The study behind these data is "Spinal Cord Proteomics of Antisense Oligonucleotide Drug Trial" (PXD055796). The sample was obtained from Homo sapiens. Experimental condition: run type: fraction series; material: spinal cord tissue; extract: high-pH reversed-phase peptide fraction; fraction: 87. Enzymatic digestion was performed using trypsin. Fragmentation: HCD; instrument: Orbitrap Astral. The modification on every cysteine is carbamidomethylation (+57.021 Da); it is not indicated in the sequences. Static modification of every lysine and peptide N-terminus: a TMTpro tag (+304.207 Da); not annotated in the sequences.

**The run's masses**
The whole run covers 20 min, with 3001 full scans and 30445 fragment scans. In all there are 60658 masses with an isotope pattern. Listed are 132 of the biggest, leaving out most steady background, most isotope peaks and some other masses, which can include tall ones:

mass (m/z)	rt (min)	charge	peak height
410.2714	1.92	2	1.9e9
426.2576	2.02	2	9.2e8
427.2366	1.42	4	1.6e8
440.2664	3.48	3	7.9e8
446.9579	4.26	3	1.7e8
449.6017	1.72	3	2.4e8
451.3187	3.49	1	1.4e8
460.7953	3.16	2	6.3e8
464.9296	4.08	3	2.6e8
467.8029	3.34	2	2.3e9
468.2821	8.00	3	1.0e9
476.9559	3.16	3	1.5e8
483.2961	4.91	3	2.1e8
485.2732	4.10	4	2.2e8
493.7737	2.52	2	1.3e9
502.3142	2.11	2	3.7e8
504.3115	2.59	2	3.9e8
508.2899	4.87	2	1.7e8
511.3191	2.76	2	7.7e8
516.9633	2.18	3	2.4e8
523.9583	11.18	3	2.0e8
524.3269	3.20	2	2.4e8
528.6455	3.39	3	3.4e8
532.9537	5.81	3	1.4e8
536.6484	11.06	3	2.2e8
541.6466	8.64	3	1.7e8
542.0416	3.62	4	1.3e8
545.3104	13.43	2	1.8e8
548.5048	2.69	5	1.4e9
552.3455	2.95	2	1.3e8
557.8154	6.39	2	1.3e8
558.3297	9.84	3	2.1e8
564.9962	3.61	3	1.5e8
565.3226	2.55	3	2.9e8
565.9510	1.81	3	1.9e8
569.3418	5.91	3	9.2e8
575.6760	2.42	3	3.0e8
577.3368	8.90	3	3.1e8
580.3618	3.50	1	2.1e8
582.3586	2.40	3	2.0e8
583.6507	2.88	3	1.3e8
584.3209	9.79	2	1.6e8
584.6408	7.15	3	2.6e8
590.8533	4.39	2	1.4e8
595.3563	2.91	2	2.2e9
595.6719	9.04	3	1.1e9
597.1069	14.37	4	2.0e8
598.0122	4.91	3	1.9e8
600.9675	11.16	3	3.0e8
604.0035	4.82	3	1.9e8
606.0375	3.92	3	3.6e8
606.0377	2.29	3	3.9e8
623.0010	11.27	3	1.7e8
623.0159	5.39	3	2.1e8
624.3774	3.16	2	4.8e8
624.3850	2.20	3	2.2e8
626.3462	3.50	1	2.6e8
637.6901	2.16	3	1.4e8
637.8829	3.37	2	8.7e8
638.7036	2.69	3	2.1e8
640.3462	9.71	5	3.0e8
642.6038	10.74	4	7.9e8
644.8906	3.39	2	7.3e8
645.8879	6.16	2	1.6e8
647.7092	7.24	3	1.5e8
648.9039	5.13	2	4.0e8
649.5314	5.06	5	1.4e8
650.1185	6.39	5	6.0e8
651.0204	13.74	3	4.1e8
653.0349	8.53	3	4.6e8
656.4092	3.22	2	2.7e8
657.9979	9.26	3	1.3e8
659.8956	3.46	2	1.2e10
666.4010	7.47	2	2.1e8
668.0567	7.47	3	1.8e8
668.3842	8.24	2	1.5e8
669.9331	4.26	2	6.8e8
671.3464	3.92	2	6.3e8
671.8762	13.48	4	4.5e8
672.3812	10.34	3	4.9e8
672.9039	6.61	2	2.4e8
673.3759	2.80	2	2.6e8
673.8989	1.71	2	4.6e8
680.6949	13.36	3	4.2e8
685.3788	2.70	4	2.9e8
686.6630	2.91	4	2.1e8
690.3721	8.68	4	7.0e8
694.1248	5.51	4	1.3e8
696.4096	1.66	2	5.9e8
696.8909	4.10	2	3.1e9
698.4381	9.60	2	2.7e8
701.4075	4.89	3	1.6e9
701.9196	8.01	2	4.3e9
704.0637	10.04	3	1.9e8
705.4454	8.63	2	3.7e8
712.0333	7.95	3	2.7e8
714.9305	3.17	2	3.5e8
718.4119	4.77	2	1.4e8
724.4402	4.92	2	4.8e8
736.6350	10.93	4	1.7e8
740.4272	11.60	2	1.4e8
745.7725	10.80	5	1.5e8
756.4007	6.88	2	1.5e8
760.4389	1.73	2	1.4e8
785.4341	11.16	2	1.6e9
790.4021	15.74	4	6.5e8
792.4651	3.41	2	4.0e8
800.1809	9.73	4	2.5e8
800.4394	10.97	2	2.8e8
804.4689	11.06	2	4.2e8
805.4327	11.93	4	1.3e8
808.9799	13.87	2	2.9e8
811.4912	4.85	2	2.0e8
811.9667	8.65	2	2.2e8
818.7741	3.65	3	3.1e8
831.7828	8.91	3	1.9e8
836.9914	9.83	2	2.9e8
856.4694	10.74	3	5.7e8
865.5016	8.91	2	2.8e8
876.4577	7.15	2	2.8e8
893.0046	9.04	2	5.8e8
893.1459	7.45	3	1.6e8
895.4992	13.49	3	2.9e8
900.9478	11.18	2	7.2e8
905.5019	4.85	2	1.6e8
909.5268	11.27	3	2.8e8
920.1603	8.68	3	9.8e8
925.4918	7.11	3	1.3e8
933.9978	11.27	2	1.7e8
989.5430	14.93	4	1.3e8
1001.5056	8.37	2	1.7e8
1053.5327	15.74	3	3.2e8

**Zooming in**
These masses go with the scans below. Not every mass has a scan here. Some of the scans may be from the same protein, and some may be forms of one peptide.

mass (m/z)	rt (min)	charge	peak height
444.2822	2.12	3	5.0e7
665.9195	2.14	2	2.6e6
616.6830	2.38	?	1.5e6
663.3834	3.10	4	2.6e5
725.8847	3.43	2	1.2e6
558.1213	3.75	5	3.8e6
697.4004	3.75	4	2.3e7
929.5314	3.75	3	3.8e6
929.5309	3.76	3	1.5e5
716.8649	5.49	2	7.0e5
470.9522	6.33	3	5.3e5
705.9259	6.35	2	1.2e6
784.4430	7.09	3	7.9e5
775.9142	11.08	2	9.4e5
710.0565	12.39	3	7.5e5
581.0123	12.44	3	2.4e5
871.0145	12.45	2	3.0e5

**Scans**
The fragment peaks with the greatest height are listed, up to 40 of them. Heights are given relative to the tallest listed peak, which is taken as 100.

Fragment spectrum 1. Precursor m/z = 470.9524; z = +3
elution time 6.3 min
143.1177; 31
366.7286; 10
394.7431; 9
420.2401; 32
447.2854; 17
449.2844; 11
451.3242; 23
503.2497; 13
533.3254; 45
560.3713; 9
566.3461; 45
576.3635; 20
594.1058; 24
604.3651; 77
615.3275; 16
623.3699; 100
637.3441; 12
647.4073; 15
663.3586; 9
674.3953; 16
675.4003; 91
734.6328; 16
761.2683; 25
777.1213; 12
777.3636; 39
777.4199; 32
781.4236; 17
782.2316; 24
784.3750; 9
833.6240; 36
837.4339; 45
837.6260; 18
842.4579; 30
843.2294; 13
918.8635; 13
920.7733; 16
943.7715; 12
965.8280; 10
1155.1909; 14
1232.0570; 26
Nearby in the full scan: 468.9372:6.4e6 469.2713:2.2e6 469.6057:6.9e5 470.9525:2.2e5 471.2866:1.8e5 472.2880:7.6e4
Match: DLAALGDK [99%]
Peak identities:
143.1177; 31 (n/a)
366.7286; 10 (n/a)
394.7431; 9 (n/a)
420.2401; 32 (b1)
447.2854; 17 (n/a)
449.2844; 11 (n/a)
451.3242; 23 (y1)
503.2497; 13 (n/a)
533.3254; 45 (b2)
560.3713; 9 (n/a)
566.3461; 45 (y2)
576.3635; 20 (a3)
594.1058; 24 (n/a)
604.3651; 77 (b3)
615.3275; 16 (n/a)
623.3699; 100 (y3)
637.3441; 12 (n/a)
647.4073; 15 (a4)
663.3586; 9 (n/a)
674.3953; 16 (n/a)
675.4003; 91 (b4)
734.6328; 16 (n/a)
761.2683; 25 (n/a)
777.1213; 12 (n/a)
777.3636; 39 (n/a)
777.4199; 32 (n/a)
781.4236; 17 (n/a)
782.2316; 24 (n/a)
784.3750; 9 (n/a)
833.6240; 36 (n/a)
837.4339; 45 (n/a)
837.6260; 18 (n/a)
842.4579; 30 (n/a)
843.2294; 13 (n/a)
918.8635; 13 (n/a)
920.7733; 16 (n/a)
943.7715; 12 (n/a)
965.8280; 10 (n/a)
1155.1909; 14 (n/a)
1232.0570; 26 (n/a)

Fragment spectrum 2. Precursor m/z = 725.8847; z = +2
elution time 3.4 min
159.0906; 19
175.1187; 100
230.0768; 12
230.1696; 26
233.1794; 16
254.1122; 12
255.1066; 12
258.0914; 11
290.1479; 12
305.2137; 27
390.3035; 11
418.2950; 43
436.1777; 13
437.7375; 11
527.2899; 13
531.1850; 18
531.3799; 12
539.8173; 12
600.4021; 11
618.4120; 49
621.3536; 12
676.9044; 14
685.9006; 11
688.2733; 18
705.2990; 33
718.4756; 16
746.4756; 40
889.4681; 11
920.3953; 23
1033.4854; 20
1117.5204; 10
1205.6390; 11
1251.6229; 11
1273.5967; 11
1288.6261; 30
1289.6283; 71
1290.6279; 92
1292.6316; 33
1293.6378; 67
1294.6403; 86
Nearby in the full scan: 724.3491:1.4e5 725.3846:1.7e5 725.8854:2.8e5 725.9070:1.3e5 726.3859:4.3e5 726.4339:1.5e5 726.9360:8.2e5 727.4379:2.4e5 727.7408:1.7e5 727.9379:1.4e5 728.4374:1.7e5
Match: LLSQPCASDR [99%]
Peak identities:
159.0906; 19 (n/a)
175.1187; 100 (y1)
230.0768; 12 (n/a)
230.1696; 26 (n/a)
233.1794; 16 (n/a)
254.1122; 12 (n/a)
255.1066; 12 (n/a)
258.0914; 11 (n/a)
290.1479; 12 (y2)
305.2137; 27 (tag ion)
390.3035; 11 (a1)
418.2950; 43 (b1)
436.1777; 13 (n/a)
437.7375; 11 (n/a)
527.2899; 13 (n/a)
531.1850; 18 (int(PCASD))
531.3799; 12 (b2)
539.8173; 12 (n/a)
600.4021; 11 (b3-H2O)
618.4120; 49 (b3)
621.3536; 12 (n/a)
676.9044; 14 (n/a)
685.9006; 11 (n/a)
688.2733; 18 (y6-NH3)
705.2990; 33 (y6)
718.4756; 16 (a4)
746.4756; 40 (b4)
889.4681; 11 (n/a)
920.3953; 23 (y8)
1033.4854; 20 (y9)
1117.5204; 10 (n/a)
1205.6390; 11 (n/a)
1251.6229; 11 (n/a)
1273.5967; 11 (n/a)
1288.6261; 30 (n/a)
1289.6283; 71 (n/a)
1290.6279; 92 (n/a)
1292.6316; 33 (n/a)
1293.6378; 67 (n/a)
1294.6403; 86 (n/a)

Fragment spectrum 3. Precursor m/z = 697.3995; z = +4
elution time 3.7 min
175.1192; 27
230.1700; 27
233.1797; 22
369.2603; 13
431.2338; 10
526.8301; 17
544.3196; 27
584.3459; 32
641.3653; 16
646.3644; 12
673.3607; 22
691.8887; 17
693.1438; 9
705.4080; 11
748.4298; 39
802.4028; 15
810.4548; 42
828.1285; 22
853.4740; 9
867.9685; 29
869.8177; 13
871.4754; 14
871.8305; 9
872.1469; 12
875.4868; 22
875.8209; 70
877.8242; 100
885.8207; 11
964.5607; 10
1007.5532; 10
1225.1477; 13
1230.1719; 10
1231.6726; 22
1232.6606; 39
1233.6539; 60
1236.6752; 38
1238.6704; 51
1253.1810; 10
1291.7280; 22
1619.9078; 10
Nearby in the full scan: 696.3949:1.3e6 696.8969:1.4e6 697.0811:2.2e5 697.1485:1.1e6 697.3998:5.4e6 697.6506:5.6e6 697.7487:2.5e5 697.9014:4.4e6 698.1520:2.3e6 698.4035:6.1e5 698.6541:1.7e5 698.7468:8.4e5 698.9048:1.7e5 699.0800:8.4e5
Match: KLSDDNTIGKEEIQQR [99%]
Peak identities:
175.1192; 27 (y1)
230.1700; 27 (n/a)
233.1797; 22 (n/a)
369.2603; 13 (b1(2+))
431.2338; 10 (y3)
526.8301; 17 (b4(2+))
544.3196; 27 (y4)
584.3459; 32 (b5(2+))
641.3653; 16 (b6(2+))
646.3644; 12 (y8(2+))
673.3607; 22 (y5)
691.8887; 17 (b7(2+))
693.1438; 9 (p-NH3(4+))
705.4080; 11 (b11(3+))
748.4298; 39 (b8(2+))
802.4028; 15 (y6)
810.4548; 42 (y11(2+))
828.1285; 22 (n/a)
853.4740; 9 (n/a)
867.9685; 29 (y12(2+))
869.8177; 13 (n/a)
871.4754; 14 (n/a)
871.8305; 9 (n/a)
872.1469; 12 (n/a)
875.4868; 22 (n/a)
875.8209; 70 (n/a)
877.8242; 100 (n/a)
885.8207; 11 (n/a)
964.5607; 10 (n/a)
1007.5532; 10 (n/a)
1225.1477; 13 (n/a)
1230.1719; 10 (n/a)
1231.6726; 22 (n/a)
1232.6606; 39 (n/a)
1233.6539; 60 (n/a)
1236.6752; 38 (n/a)
1238.6704; 51 (n/a)
1253.1810; 10 (n/a)
1291.7280; 22 (y8)
1619.9078; 10 (y11)

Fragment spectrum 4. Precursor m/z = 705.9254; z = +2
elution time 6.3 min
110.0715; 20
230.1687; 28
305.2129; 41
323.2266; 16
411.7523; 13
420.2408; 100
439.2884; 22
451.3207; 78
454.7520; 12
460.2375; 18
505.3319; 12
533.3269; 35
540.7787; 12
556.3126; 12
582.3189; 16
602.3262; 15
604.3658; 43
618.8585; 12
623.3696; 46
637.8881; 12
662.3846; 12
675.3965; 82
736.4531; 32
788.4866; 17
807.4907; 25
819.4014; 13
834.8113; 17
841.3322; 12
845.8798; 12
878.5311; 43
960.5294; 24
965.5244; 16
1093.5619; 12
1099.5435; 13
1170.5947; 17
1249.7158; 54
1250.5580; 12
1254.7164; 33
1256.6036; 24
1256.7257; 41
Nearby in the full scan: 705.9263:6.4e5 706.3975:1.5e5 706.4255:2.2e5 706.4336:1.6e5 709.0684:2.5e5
The same neutral mass as scan 1, in a different charge state and at about the same time. Shared peaks include scan 1's b1, b2, b3, b4, y1 and y3.
Match: DLAALGDK [99%]
Peak identities:
110.0715; 20 (n/a)
230.1687; 28 (n/a)
305.2129; 41 (tag ion)
323.2266; 16 (n/a)
411.7523; 13 (n/a)
420.2408; 100 (b1)
439.2884; 22 (n/a)
451.3207; 78 (y1)
454.7520; 12 (n/a)
460.2375; 18 (n/a)
505.3319; 12 (a2)
533.3269; 35 (b2)
540.7787; 12 (n/a)
556.3126; 12 (n/a)
582.3189; 16 (n/a)
602.3262; 15 (n/a)
604.3658; 43 (b3)
618.8585; 12 (n/a)
623.3696; 46 (y3)
637.8881; 12 (n/a)
662.3846; 12 (n/a)
675.3965; 82 (b4)
736.4531; 32 (y4)
788.4866; 17 (b5)
807.4907; 25 (y5)
819.4014; 13 (n/a)
834.8113; 17 (n/a)
841.3322; 12 (n/a)
845.8798; 12 (n/a)
878.5311; 43 (y6)
960.5294; 24 (b7)
965.5244; 16 (n/a)
1093.5619; 12 (n/a)
1099.5435; 13 (n/a)
1170.5947; 17 (n/a)
1249.7158; 54 (n/a)
1250.5580; 12 (n/a)
1254.7164; 33 (n/a)
1256.6036; 24 (n/a)
1256.7257; 41 (n/a)

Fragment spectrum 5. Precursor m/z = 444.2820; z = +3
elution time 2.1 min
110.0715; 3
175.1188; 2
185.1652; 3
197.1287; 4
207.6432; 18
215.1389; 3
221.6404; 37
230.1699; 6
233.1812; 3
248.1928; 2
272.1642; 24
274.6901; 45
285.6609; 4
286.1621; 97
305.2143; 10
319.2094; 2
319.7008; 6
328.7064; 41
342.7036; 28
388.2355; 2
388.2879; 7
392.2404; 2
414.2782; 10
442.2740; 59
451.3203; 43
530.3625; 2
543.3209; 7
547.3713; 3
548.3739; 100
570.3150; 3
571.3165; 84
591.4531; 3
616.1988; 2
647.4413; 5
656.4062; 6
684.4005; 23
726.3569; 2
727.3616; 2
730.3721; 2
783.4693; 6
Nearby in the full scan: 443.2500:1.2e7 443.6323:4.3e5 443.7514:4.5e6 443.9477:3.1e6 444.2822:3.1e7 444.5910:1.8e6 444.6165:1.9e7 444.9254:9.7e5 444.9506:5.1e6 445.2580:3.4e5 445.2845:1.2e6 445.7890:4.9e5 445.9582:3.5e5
Match: QPGPVPK [90%]
Peak identities:
110.0715; 3 (n/a)
175.1188; 2 (n/a)
185.1652; 3 (n/a)
197.1287; 4 (n/a)
207.6432; 18 (n/a)
215.1389; 3 (n/a)
221.6404; 37 (n/a)
230.1699; 6 (n/a)
233.1812; 3 (n/a)
248.1928; 2 (n/a)
272.1642; 24 (n/a)
274.6901; 45 (y2(2+))
285.6609; 4 (n/a)
286.1621; 97 (n/a)
305.2143; 10 (tag ion)
319.2094; 2 (n/a)
319.7008; 6 (n/a)
328.7064; 41 (n/a)
342.7036; 28 (n/a)
388.2355; 2 (n/a)
388.2879; 7 (n/a)
392.2404; 2 (n/a)
414.2782; 10 (n/a)
442.2740; 59 (n/a)
451.3203; 43 (y1)
530.3625; 2 (y2-H2O)
543.3209; 7 (n/a)
547.3713; 3 (n/a)
548.3739; 100 (y2)
570.3150; 3 (n/a)
571.3165; 84 (n/a)
591.4531; 3 (n/a)
616.1988; 2 (n/a)
647.4413; 5 (y3)
656.4062; 6 (a4)
684.4005; 23 (b4)
726.3569; 2 (n/a)
727.3616; 2 (n/a)
730.3721; 2 (n/a)
783.4693; 6 (b5)

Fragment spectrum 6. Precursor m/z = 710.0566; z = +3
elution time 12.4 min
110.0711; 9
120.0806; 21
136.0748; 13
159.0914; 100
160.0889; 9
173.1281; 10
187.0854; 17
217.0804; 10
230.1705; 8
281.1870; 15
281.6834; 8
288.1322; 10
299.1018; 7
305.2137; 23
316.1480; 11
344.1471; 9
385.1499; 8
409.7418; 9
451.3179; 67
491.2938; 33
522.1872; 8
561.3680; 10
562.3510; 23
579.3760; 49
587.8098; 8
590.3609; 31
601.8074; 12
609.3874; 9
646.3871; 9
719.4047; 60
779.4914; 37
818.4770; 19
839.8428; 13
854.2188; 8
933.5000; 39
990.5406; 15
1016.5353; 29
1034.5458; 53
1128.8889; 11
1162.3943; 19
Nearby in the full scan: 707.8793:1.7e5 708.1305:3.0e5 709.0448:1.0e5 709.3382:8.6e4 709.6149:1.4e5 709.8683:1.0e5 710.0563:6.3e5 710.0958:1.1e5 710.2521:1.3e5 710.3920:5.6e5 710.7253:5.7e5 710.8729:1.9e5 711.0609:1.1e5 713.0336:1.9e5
Match: WVEVDTWESLQK [99%]
Peak identities:
110.0711; 9 (n/a)
120.0806; 21 (n/a)
136.0748; 13 (n/a)
159.0914; 100 (Imm-W)
160.0889; 9 (n/a)
173.1281; 10 (n/a)
187.0854; 17 (n/a)
217.0804; 10 (int(DT))
230.1705; 8 (n/a)
281.1870; 15 (n/a)
281.6834; 8 (y2-NH3(2+))
288.1322; 10 (int(TW))
299.1018; 7 (n/a)
305.2137; 23 (tag ion)
316.1480; 11 (int(VDT))
344.1471; 9 (int(EVD))
385.1499; 8 (n/a)
409.7418; 9 (n/a)
451.3179; 67 (y1)
491.2938; 33 (b1)
522.1872; 8 (n/a)
561.3680; 10 (y2-H2O)
562.3510; 23 (y2-NH3)
579.3760; 49 (y2)
587.8098; 8 (n/a)
590.3609; 31 (b2)
601.8074; 12 (n/a)
609.3874; 9 (n/a)
646.3871; 9 (n/a)
719.4047; 60 (b3)
779.4914; 37 (y4)
818.4770; 19 (b4)
839.8428; 13 (n/a)
854.2188; 8 (n/a)
933.5000; 39 (b5)
990.5406; 15 (n/a)
1016.5353; 29 (b6-H2O)
1034.5458; 53 (b6)
1128.8889; 11 (n/a)
1162.3943; 19 (n/a)

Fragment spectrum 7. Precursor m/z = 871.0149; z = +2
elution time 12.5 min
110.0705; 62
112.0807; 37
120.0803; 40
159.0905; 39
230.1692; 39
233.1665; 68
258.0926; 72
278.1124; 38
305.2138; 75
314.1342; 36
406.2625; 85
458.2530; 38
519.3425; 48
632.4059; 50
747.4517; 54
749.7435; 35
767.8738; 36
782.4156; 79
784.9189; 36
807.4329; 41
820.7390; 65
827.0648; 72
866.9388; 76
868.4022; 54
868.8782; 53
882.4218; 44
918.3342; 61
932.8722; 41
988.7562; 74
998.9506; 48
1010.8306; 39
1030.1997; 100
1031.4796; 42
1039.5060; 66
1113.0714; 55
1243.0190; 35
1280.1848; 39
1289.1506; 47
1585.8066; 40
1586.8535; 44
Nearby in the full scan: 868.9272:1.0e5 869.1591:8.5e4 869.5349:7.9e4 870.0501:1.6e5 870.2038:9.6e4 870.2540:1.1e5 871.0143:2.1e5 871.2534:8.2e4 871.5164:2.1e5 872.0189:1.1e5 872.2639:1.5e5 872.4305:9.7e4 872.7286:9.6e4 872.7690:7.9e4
Match: TLIDLVTDDK [90%]
Peak identities:
110.0705; 62 (n/a)
112.0807; 37 (n/a)
120.0803; 40 (n/a)
159.0905; 39 (n/a)
230.1692; 39 (n/a)
233.1665; 68 (n/a)
258.0926; 72 (n/a)
278.1124; 38 (n/a)
305.2138; 75 (tag ion)
314.1342; 36 (n/a)
406.2625; 85 (b1)
458.2530; 38 (n/a)
519.3425; 48 (b2)
632.4059; 50 (n/a)
747.4517; 54 (b4)
749.7435; 35 (n/a)
767.8738; 36 (n/a)
782.4156; 79 (y4)
784.9189; 36 (n/a)
807.4329; 41 (n/a)
820.7390; 65 (n/a)
827.0648; 72 (n/a)
866.9388; 76 (n/a)
868.4022; 54 (n/a)
868.8782; 53 (n/a)
882.4218; 44 (n/a)
918.3342; 61 (n/a)
932.8722; 41 (n/a)
988.7562; 74 (n/a)
998.9506; 48 (n/a)
1010.8306; 39 (n/a)
1030.1997; 100 (n/a)
1031.4796; 42 (n/a)
1039.5060; 66 (n/a)
1113.0714; 55 (n/a)
1243.0190; 35 (n/a)
1280.1848; 39 (n/a)
1289.1506; 47 (n/a)
1585.8066; 40 (n/a)
1586.8535; 44 (n/a)

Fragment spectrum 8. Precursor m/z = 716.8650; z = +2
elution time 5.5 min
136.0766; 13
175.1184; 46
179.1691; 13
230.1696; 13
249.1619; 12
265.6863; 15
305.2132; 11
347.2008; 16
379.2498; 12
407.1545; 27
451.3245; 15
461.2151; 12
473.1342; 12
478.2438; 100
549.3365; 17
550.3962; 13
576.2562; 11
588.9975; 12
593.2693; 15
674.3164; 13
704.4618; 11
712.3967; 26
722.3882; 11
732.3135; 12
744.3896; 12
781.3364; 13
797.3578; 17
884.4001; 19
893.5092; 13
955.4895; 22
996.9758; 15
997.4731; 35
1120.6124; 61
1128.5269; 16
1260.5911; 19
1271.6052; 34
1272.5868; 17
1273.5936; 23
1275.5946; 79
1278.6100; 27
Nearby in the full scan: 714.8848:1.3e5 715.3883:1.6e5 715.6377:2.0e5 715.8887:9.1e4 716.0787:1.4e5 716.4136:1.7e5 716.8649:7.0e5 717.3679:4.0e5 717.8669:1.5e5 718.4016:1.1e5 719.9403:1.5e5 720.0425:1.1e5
Match: MLYQDMTAR [99%]
Peak identities:
136.0766; 13 (Imm-Y)
175.1184; 46 (y1)
179.1691; 13 (n/a)
230.1696; 13 (n/a)
249.1619; 12 (n/a)
265.6863; 15 (n/a)
305.2132; 11 (tag ion)
347.2008; 16 (y3)
379.2498; 12 (n/a)
407.1545; 27 (int(YQD))
451.3245; 15 (n/a)
461.2151; 12 (y4-NH3)
473.1342; 12 (n/a)
478.2438; 100 (y4)
549.3365; 17 (b2)
550.3962; 13 (n/a)
576.2562; 11 (n/a)
588.9975; 12 (n/a)
593.2693; 15 (y5)
674.3164; 13 (n/a)
704.4618; 11 (n/a)
712.3967; 26 (b3)
722.3882; 11 (n/a)
732.3135; 12 (n/a)
744.3896; 12 (n/a)
781.3364; 13 (n/a)
797.3578; 17 (n/a)
884.4001; 19 (y7)
893.5092; 13 (n/a)
955.4895; 22 (b5)
996.9758; 15 (n/a)
997.4731; 35 (y8)
1120.6124; 61 (n/a)
1128.5269; 16 (n/a)
1260.5911; 19 (n/a)
1271.6052; 34 (n/a)
1272.5868; 17 (n/a)
1273.5936; 23 (n/a)
1275.5946; 79 (n/a)
1278.6100; 27 (n/a)

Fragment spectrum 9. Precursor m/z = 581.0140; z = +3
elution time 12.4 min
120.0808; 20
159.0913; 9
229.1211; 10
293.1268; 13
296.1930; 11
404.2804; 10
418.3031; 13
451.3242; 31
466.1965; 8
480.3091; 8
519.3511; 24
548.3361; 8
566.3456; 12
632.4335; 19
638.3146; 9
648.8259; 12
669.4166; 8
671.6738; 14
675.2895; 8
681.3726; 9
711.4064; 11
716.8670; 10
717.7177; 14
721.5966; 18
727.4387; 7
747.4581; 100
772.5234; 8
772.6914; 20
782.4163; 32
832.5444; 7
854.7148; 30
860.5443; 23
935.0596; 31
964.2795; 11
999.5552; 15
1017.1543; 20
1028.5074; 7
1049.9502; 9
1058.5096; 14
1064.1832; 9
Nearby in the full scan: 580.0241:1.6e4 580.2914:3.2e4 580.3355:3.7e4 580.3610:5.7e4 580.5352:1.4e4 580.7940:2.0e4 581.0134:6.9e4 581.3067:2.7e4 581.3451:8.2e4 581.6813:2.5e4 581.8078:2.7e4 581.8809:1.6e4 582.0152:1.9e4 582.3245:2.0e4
The same neutral mass as scan 7, at another charge and at about the same time. Shared peaks include that scan's b2, b4 and y4.
Match: TLIDLVTDDK [99%]
Peak identities:
120.0808; 20 (n/a)
159.0913; 9 (n/a)
229.1211; 10 (n/a)
293.1268; 13 (n/a)
296.1930; 11 (n/a)
404.2804; 10 (n/a)
418.3031; 13 (n/a)
451.3242; 31 (y1)
466.1965; 8 (n/a)
480.3091; 8 (n/a)
519.3511; 24 (b2)
548.3361; 8 (y2-H2O)
566.3456; 12 (y2)
632.4335; 19 (b3)
638.3146; 9 (n/a)
648.8259; 12 (n/a)
669.4166; 8 (n/a)
671.6738; 14 (n/a)
675.2895; 8 (n/a)
681.3726; 9 (y3)
711.4064; 11 (n/a)
716.8670; 10 (n/a)
717.7177; 14 (n/a)
721.5966; 18 (n/a)
727.4387; 7 (n/a)
747.4581; 100 (b4)
772.5234; 8 (n/a)
772.6914; 20 (n/a)
782.4163; 32 (y4)
832.5444; 7 (a5)
854.7148; 30 (n/a)
860.5443; 23 (b5)
935.0596; 31 (n/a)
964.2795; 11 (n/a)
999.5552; 15 (n/a)
1017.1543; 20 (n/a)
1028.5074; 7 (n/a)
1049.9502; 9 (n/a)
1058.5096; 14 (n/a)
1064.1832; 9 (n/a)

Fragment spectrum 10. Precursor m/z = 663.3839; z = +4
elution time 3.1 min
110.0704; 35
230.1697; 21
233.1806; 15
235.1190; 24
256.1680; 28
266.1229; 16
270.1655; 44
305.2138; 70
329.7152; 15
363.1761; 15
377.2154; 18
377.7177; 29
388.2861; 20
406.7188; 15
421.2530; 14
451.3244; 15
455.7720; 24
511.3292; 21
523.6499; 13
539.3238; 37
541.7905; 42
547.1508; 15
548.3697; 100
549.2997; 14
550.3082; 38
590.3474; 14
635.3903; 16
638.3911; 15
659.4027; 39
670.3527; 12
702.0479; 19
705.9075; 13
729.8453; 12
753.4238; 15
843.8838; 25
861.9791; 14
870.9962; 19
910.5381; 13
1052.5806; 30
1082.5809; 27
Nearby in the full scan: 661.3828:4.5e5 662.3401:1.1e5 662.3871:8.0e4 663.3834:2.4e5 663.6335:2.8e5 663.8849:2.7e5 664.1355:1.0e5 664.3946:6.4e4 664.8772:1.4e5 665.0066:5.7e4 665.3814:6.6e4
Match: PHVDITDPEKPHQPK [99%]
Peak identities:
110.0704; 35 (Imm-H)
230.1697; 21 (n/a)
233.1806; 15 (n/a)
235.1190; 24 (int(PH))
256.1680; 28 (n/a)
266.1229; 16 (int(HQ))
270.1655; 44 (b2(2+))
305.2138; 70 (tag ion)
329.7152; 15 (n/a)
363.1761; 15 (int(PHQ))
377.2154; 18 (b4(2+))
377.7177; 29 (n/a)
388.2861; 20 (n/a)
406.7188; 15 (n/a)
421.2530; 14 (n/a)
451.3244; 15 (n/a)
455.7720; 24 (y5(2+))
511.3292; 21 (a2)
523.6499; 13 (y8(3+))
539.3238; 37 (b2)
541.7905; 42 (b7(2+))
547.1508; 15 (n/a)
548.3697; 100 (y2)
549.2997; 14 (n/a)
550.3082; 38 (n/a)
590.3474; 14 (n/a)
635.3903; 16 (n/a)
638.3911; 15 (b3)
659.4027; 39 (y3-NH3)
670.3527; 12 (n/a)
702.0479; 19 (n/a)
705.9075; 13 (n/a)
729.8453; 12 (n/a)
753.4238; 15 (b4)
843.8838; 25 (n/a)
861.9791; 14 (b10-H2O(2+))
870.9962; 19 (b10(2+))
910.5381; 13 (y5)
1052.5806; 30 (n/a)
1082.5809; 27 (b7)

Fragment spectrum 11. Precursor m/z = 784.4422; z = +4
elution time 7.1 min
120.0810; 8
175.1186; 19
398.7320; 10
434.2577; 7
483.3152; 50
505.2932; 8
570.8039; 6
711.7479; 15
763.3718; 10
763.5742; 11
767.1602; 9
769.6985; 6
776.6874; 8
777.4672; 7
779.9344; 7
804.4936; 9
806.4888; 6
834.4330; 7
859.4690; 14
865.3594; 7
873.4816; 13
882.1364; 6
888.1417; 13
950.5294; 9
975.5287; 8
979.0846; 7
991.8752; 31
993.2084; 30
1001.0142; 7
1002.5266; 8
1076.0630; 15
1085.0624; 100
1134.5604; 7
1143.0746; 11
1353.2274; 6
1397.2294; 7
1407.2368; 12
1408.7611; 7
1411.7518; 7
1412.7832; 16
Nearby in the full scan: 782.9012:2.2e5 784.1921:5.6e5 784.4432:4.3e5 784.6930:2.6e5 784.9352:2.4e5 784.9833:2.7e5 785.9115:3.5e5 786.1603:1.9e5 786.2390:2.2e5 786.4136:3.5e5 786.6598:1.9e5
Match: KLDPAQSASRENLLEEQGSIALR isolated at M+1 [90%]
Peak identities:
120.0810; 8 (n/a)
175.1186; 19 (y1)
398.7320; 10 (n/a)
434.2577; 7 (n/a)
483.3152; 50 (b3(2+))
505.2932; 8 (n/a)
570.8039; 6 (n/a)
711.7479; 15 (n/a)
763.3718; 10 (n/a)
763.5742; 11 (n/a)
767.1602; 9 (n/a)
769.6985; 6 (n/a)
776.6874; 8 (n/a)
777.4672; 7 (n/a)
779.9344; 7 (p-NH3(4+))
804.4936; 9 (n/a)
806.4888; 6 (n/a)
834.4330; 7 (n/a)
859.4690; 14 (n/a)
865.3594; 7 (n/a)
873.4816; 13 (y8)
882.1364; 6 (n/a)
888.1417; 13 (b19(3+))
950.5294; 9 (n/a)
975.5287; 8 (n/a)
979.0846; 7 (n/a)
991.8752; 31 (n/a)
993.2084; 30 (n/a)
1001.0142; 7 (y18(2+))
1002.5266; 8 (y9)
1076.0630; 15 (y20-H2O(2+))
1085.0624; 100 (y20(2+))
1134.5604; 7 (n/a)
1143.0746; 11 (n/a)
1353.2274; 6 (n/a)
1397.2294; 7 (n/a)
1407.2368; 12 (n/a)
1408.7611; 7 (n/a)
1411.7518; 7 (n/a)
1412.7832; 16 (n/a)

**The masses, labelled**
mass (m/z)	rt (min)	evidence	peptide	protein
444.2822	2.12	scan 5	QPGPVPK	WFS1
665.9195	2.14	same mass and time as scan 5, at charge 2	QPGPVPK	WFS1
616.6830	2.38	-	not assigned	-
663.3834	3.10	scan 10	PHVDITDPEKPHQPK	NDUFV3
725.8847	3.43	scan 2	LLSQPCASDR	VWA8
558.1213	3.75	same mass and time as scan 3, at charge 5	KLSDDNTIGKEEIQQR	SPTAN1
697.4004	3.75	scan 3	KLSDDNTIGKEEIQQR	SPTAN1
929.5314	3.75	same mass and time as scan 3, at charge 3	KLSDDNTIGKEEIQQR	SPTAN1
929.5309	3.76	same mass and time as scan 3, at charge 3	KLSDDNTIGKEEIQQR	SPTAN1
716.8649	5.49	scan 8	MLYQDMTAR	VWA8
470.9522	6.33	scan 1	DLAALGDK	SPTAN1
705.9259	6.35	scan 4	DLAALGDK	SPTAN1
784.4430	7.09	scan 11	KLDPAQSASRENLLEEQGSIALR isolated at M+1	SPTAN1
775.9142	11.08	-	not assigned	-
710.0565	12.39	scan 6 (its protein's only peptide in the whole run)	WVEVDTWESLQK	NMNAT1 (rests on one peptide)
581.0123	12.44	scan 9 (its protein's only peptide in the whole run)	TLIDLVTDDK	ZEB2 (rests on one peptide)
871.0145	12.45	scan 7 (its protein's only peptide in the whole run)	TLIDLVTDDK	ZEB2 (rests on one peptide)

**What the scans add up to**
- Scans 1, 3, 4 and 11: 3 peptides of Spectrin alpha chain, non-erythrocytic 1 (SPTAN1, Q13813). These scans cover residues 1023-1045, 1281-1288 and 1829-1844 of its 2472 residues.
- Scans 2 and 8: 2 peptides of von Willebrand factor A domain-containing protein 8 (VWA8, A3KMH1). These scans cover residues 411-420 and 472-480 of its 1905 residues.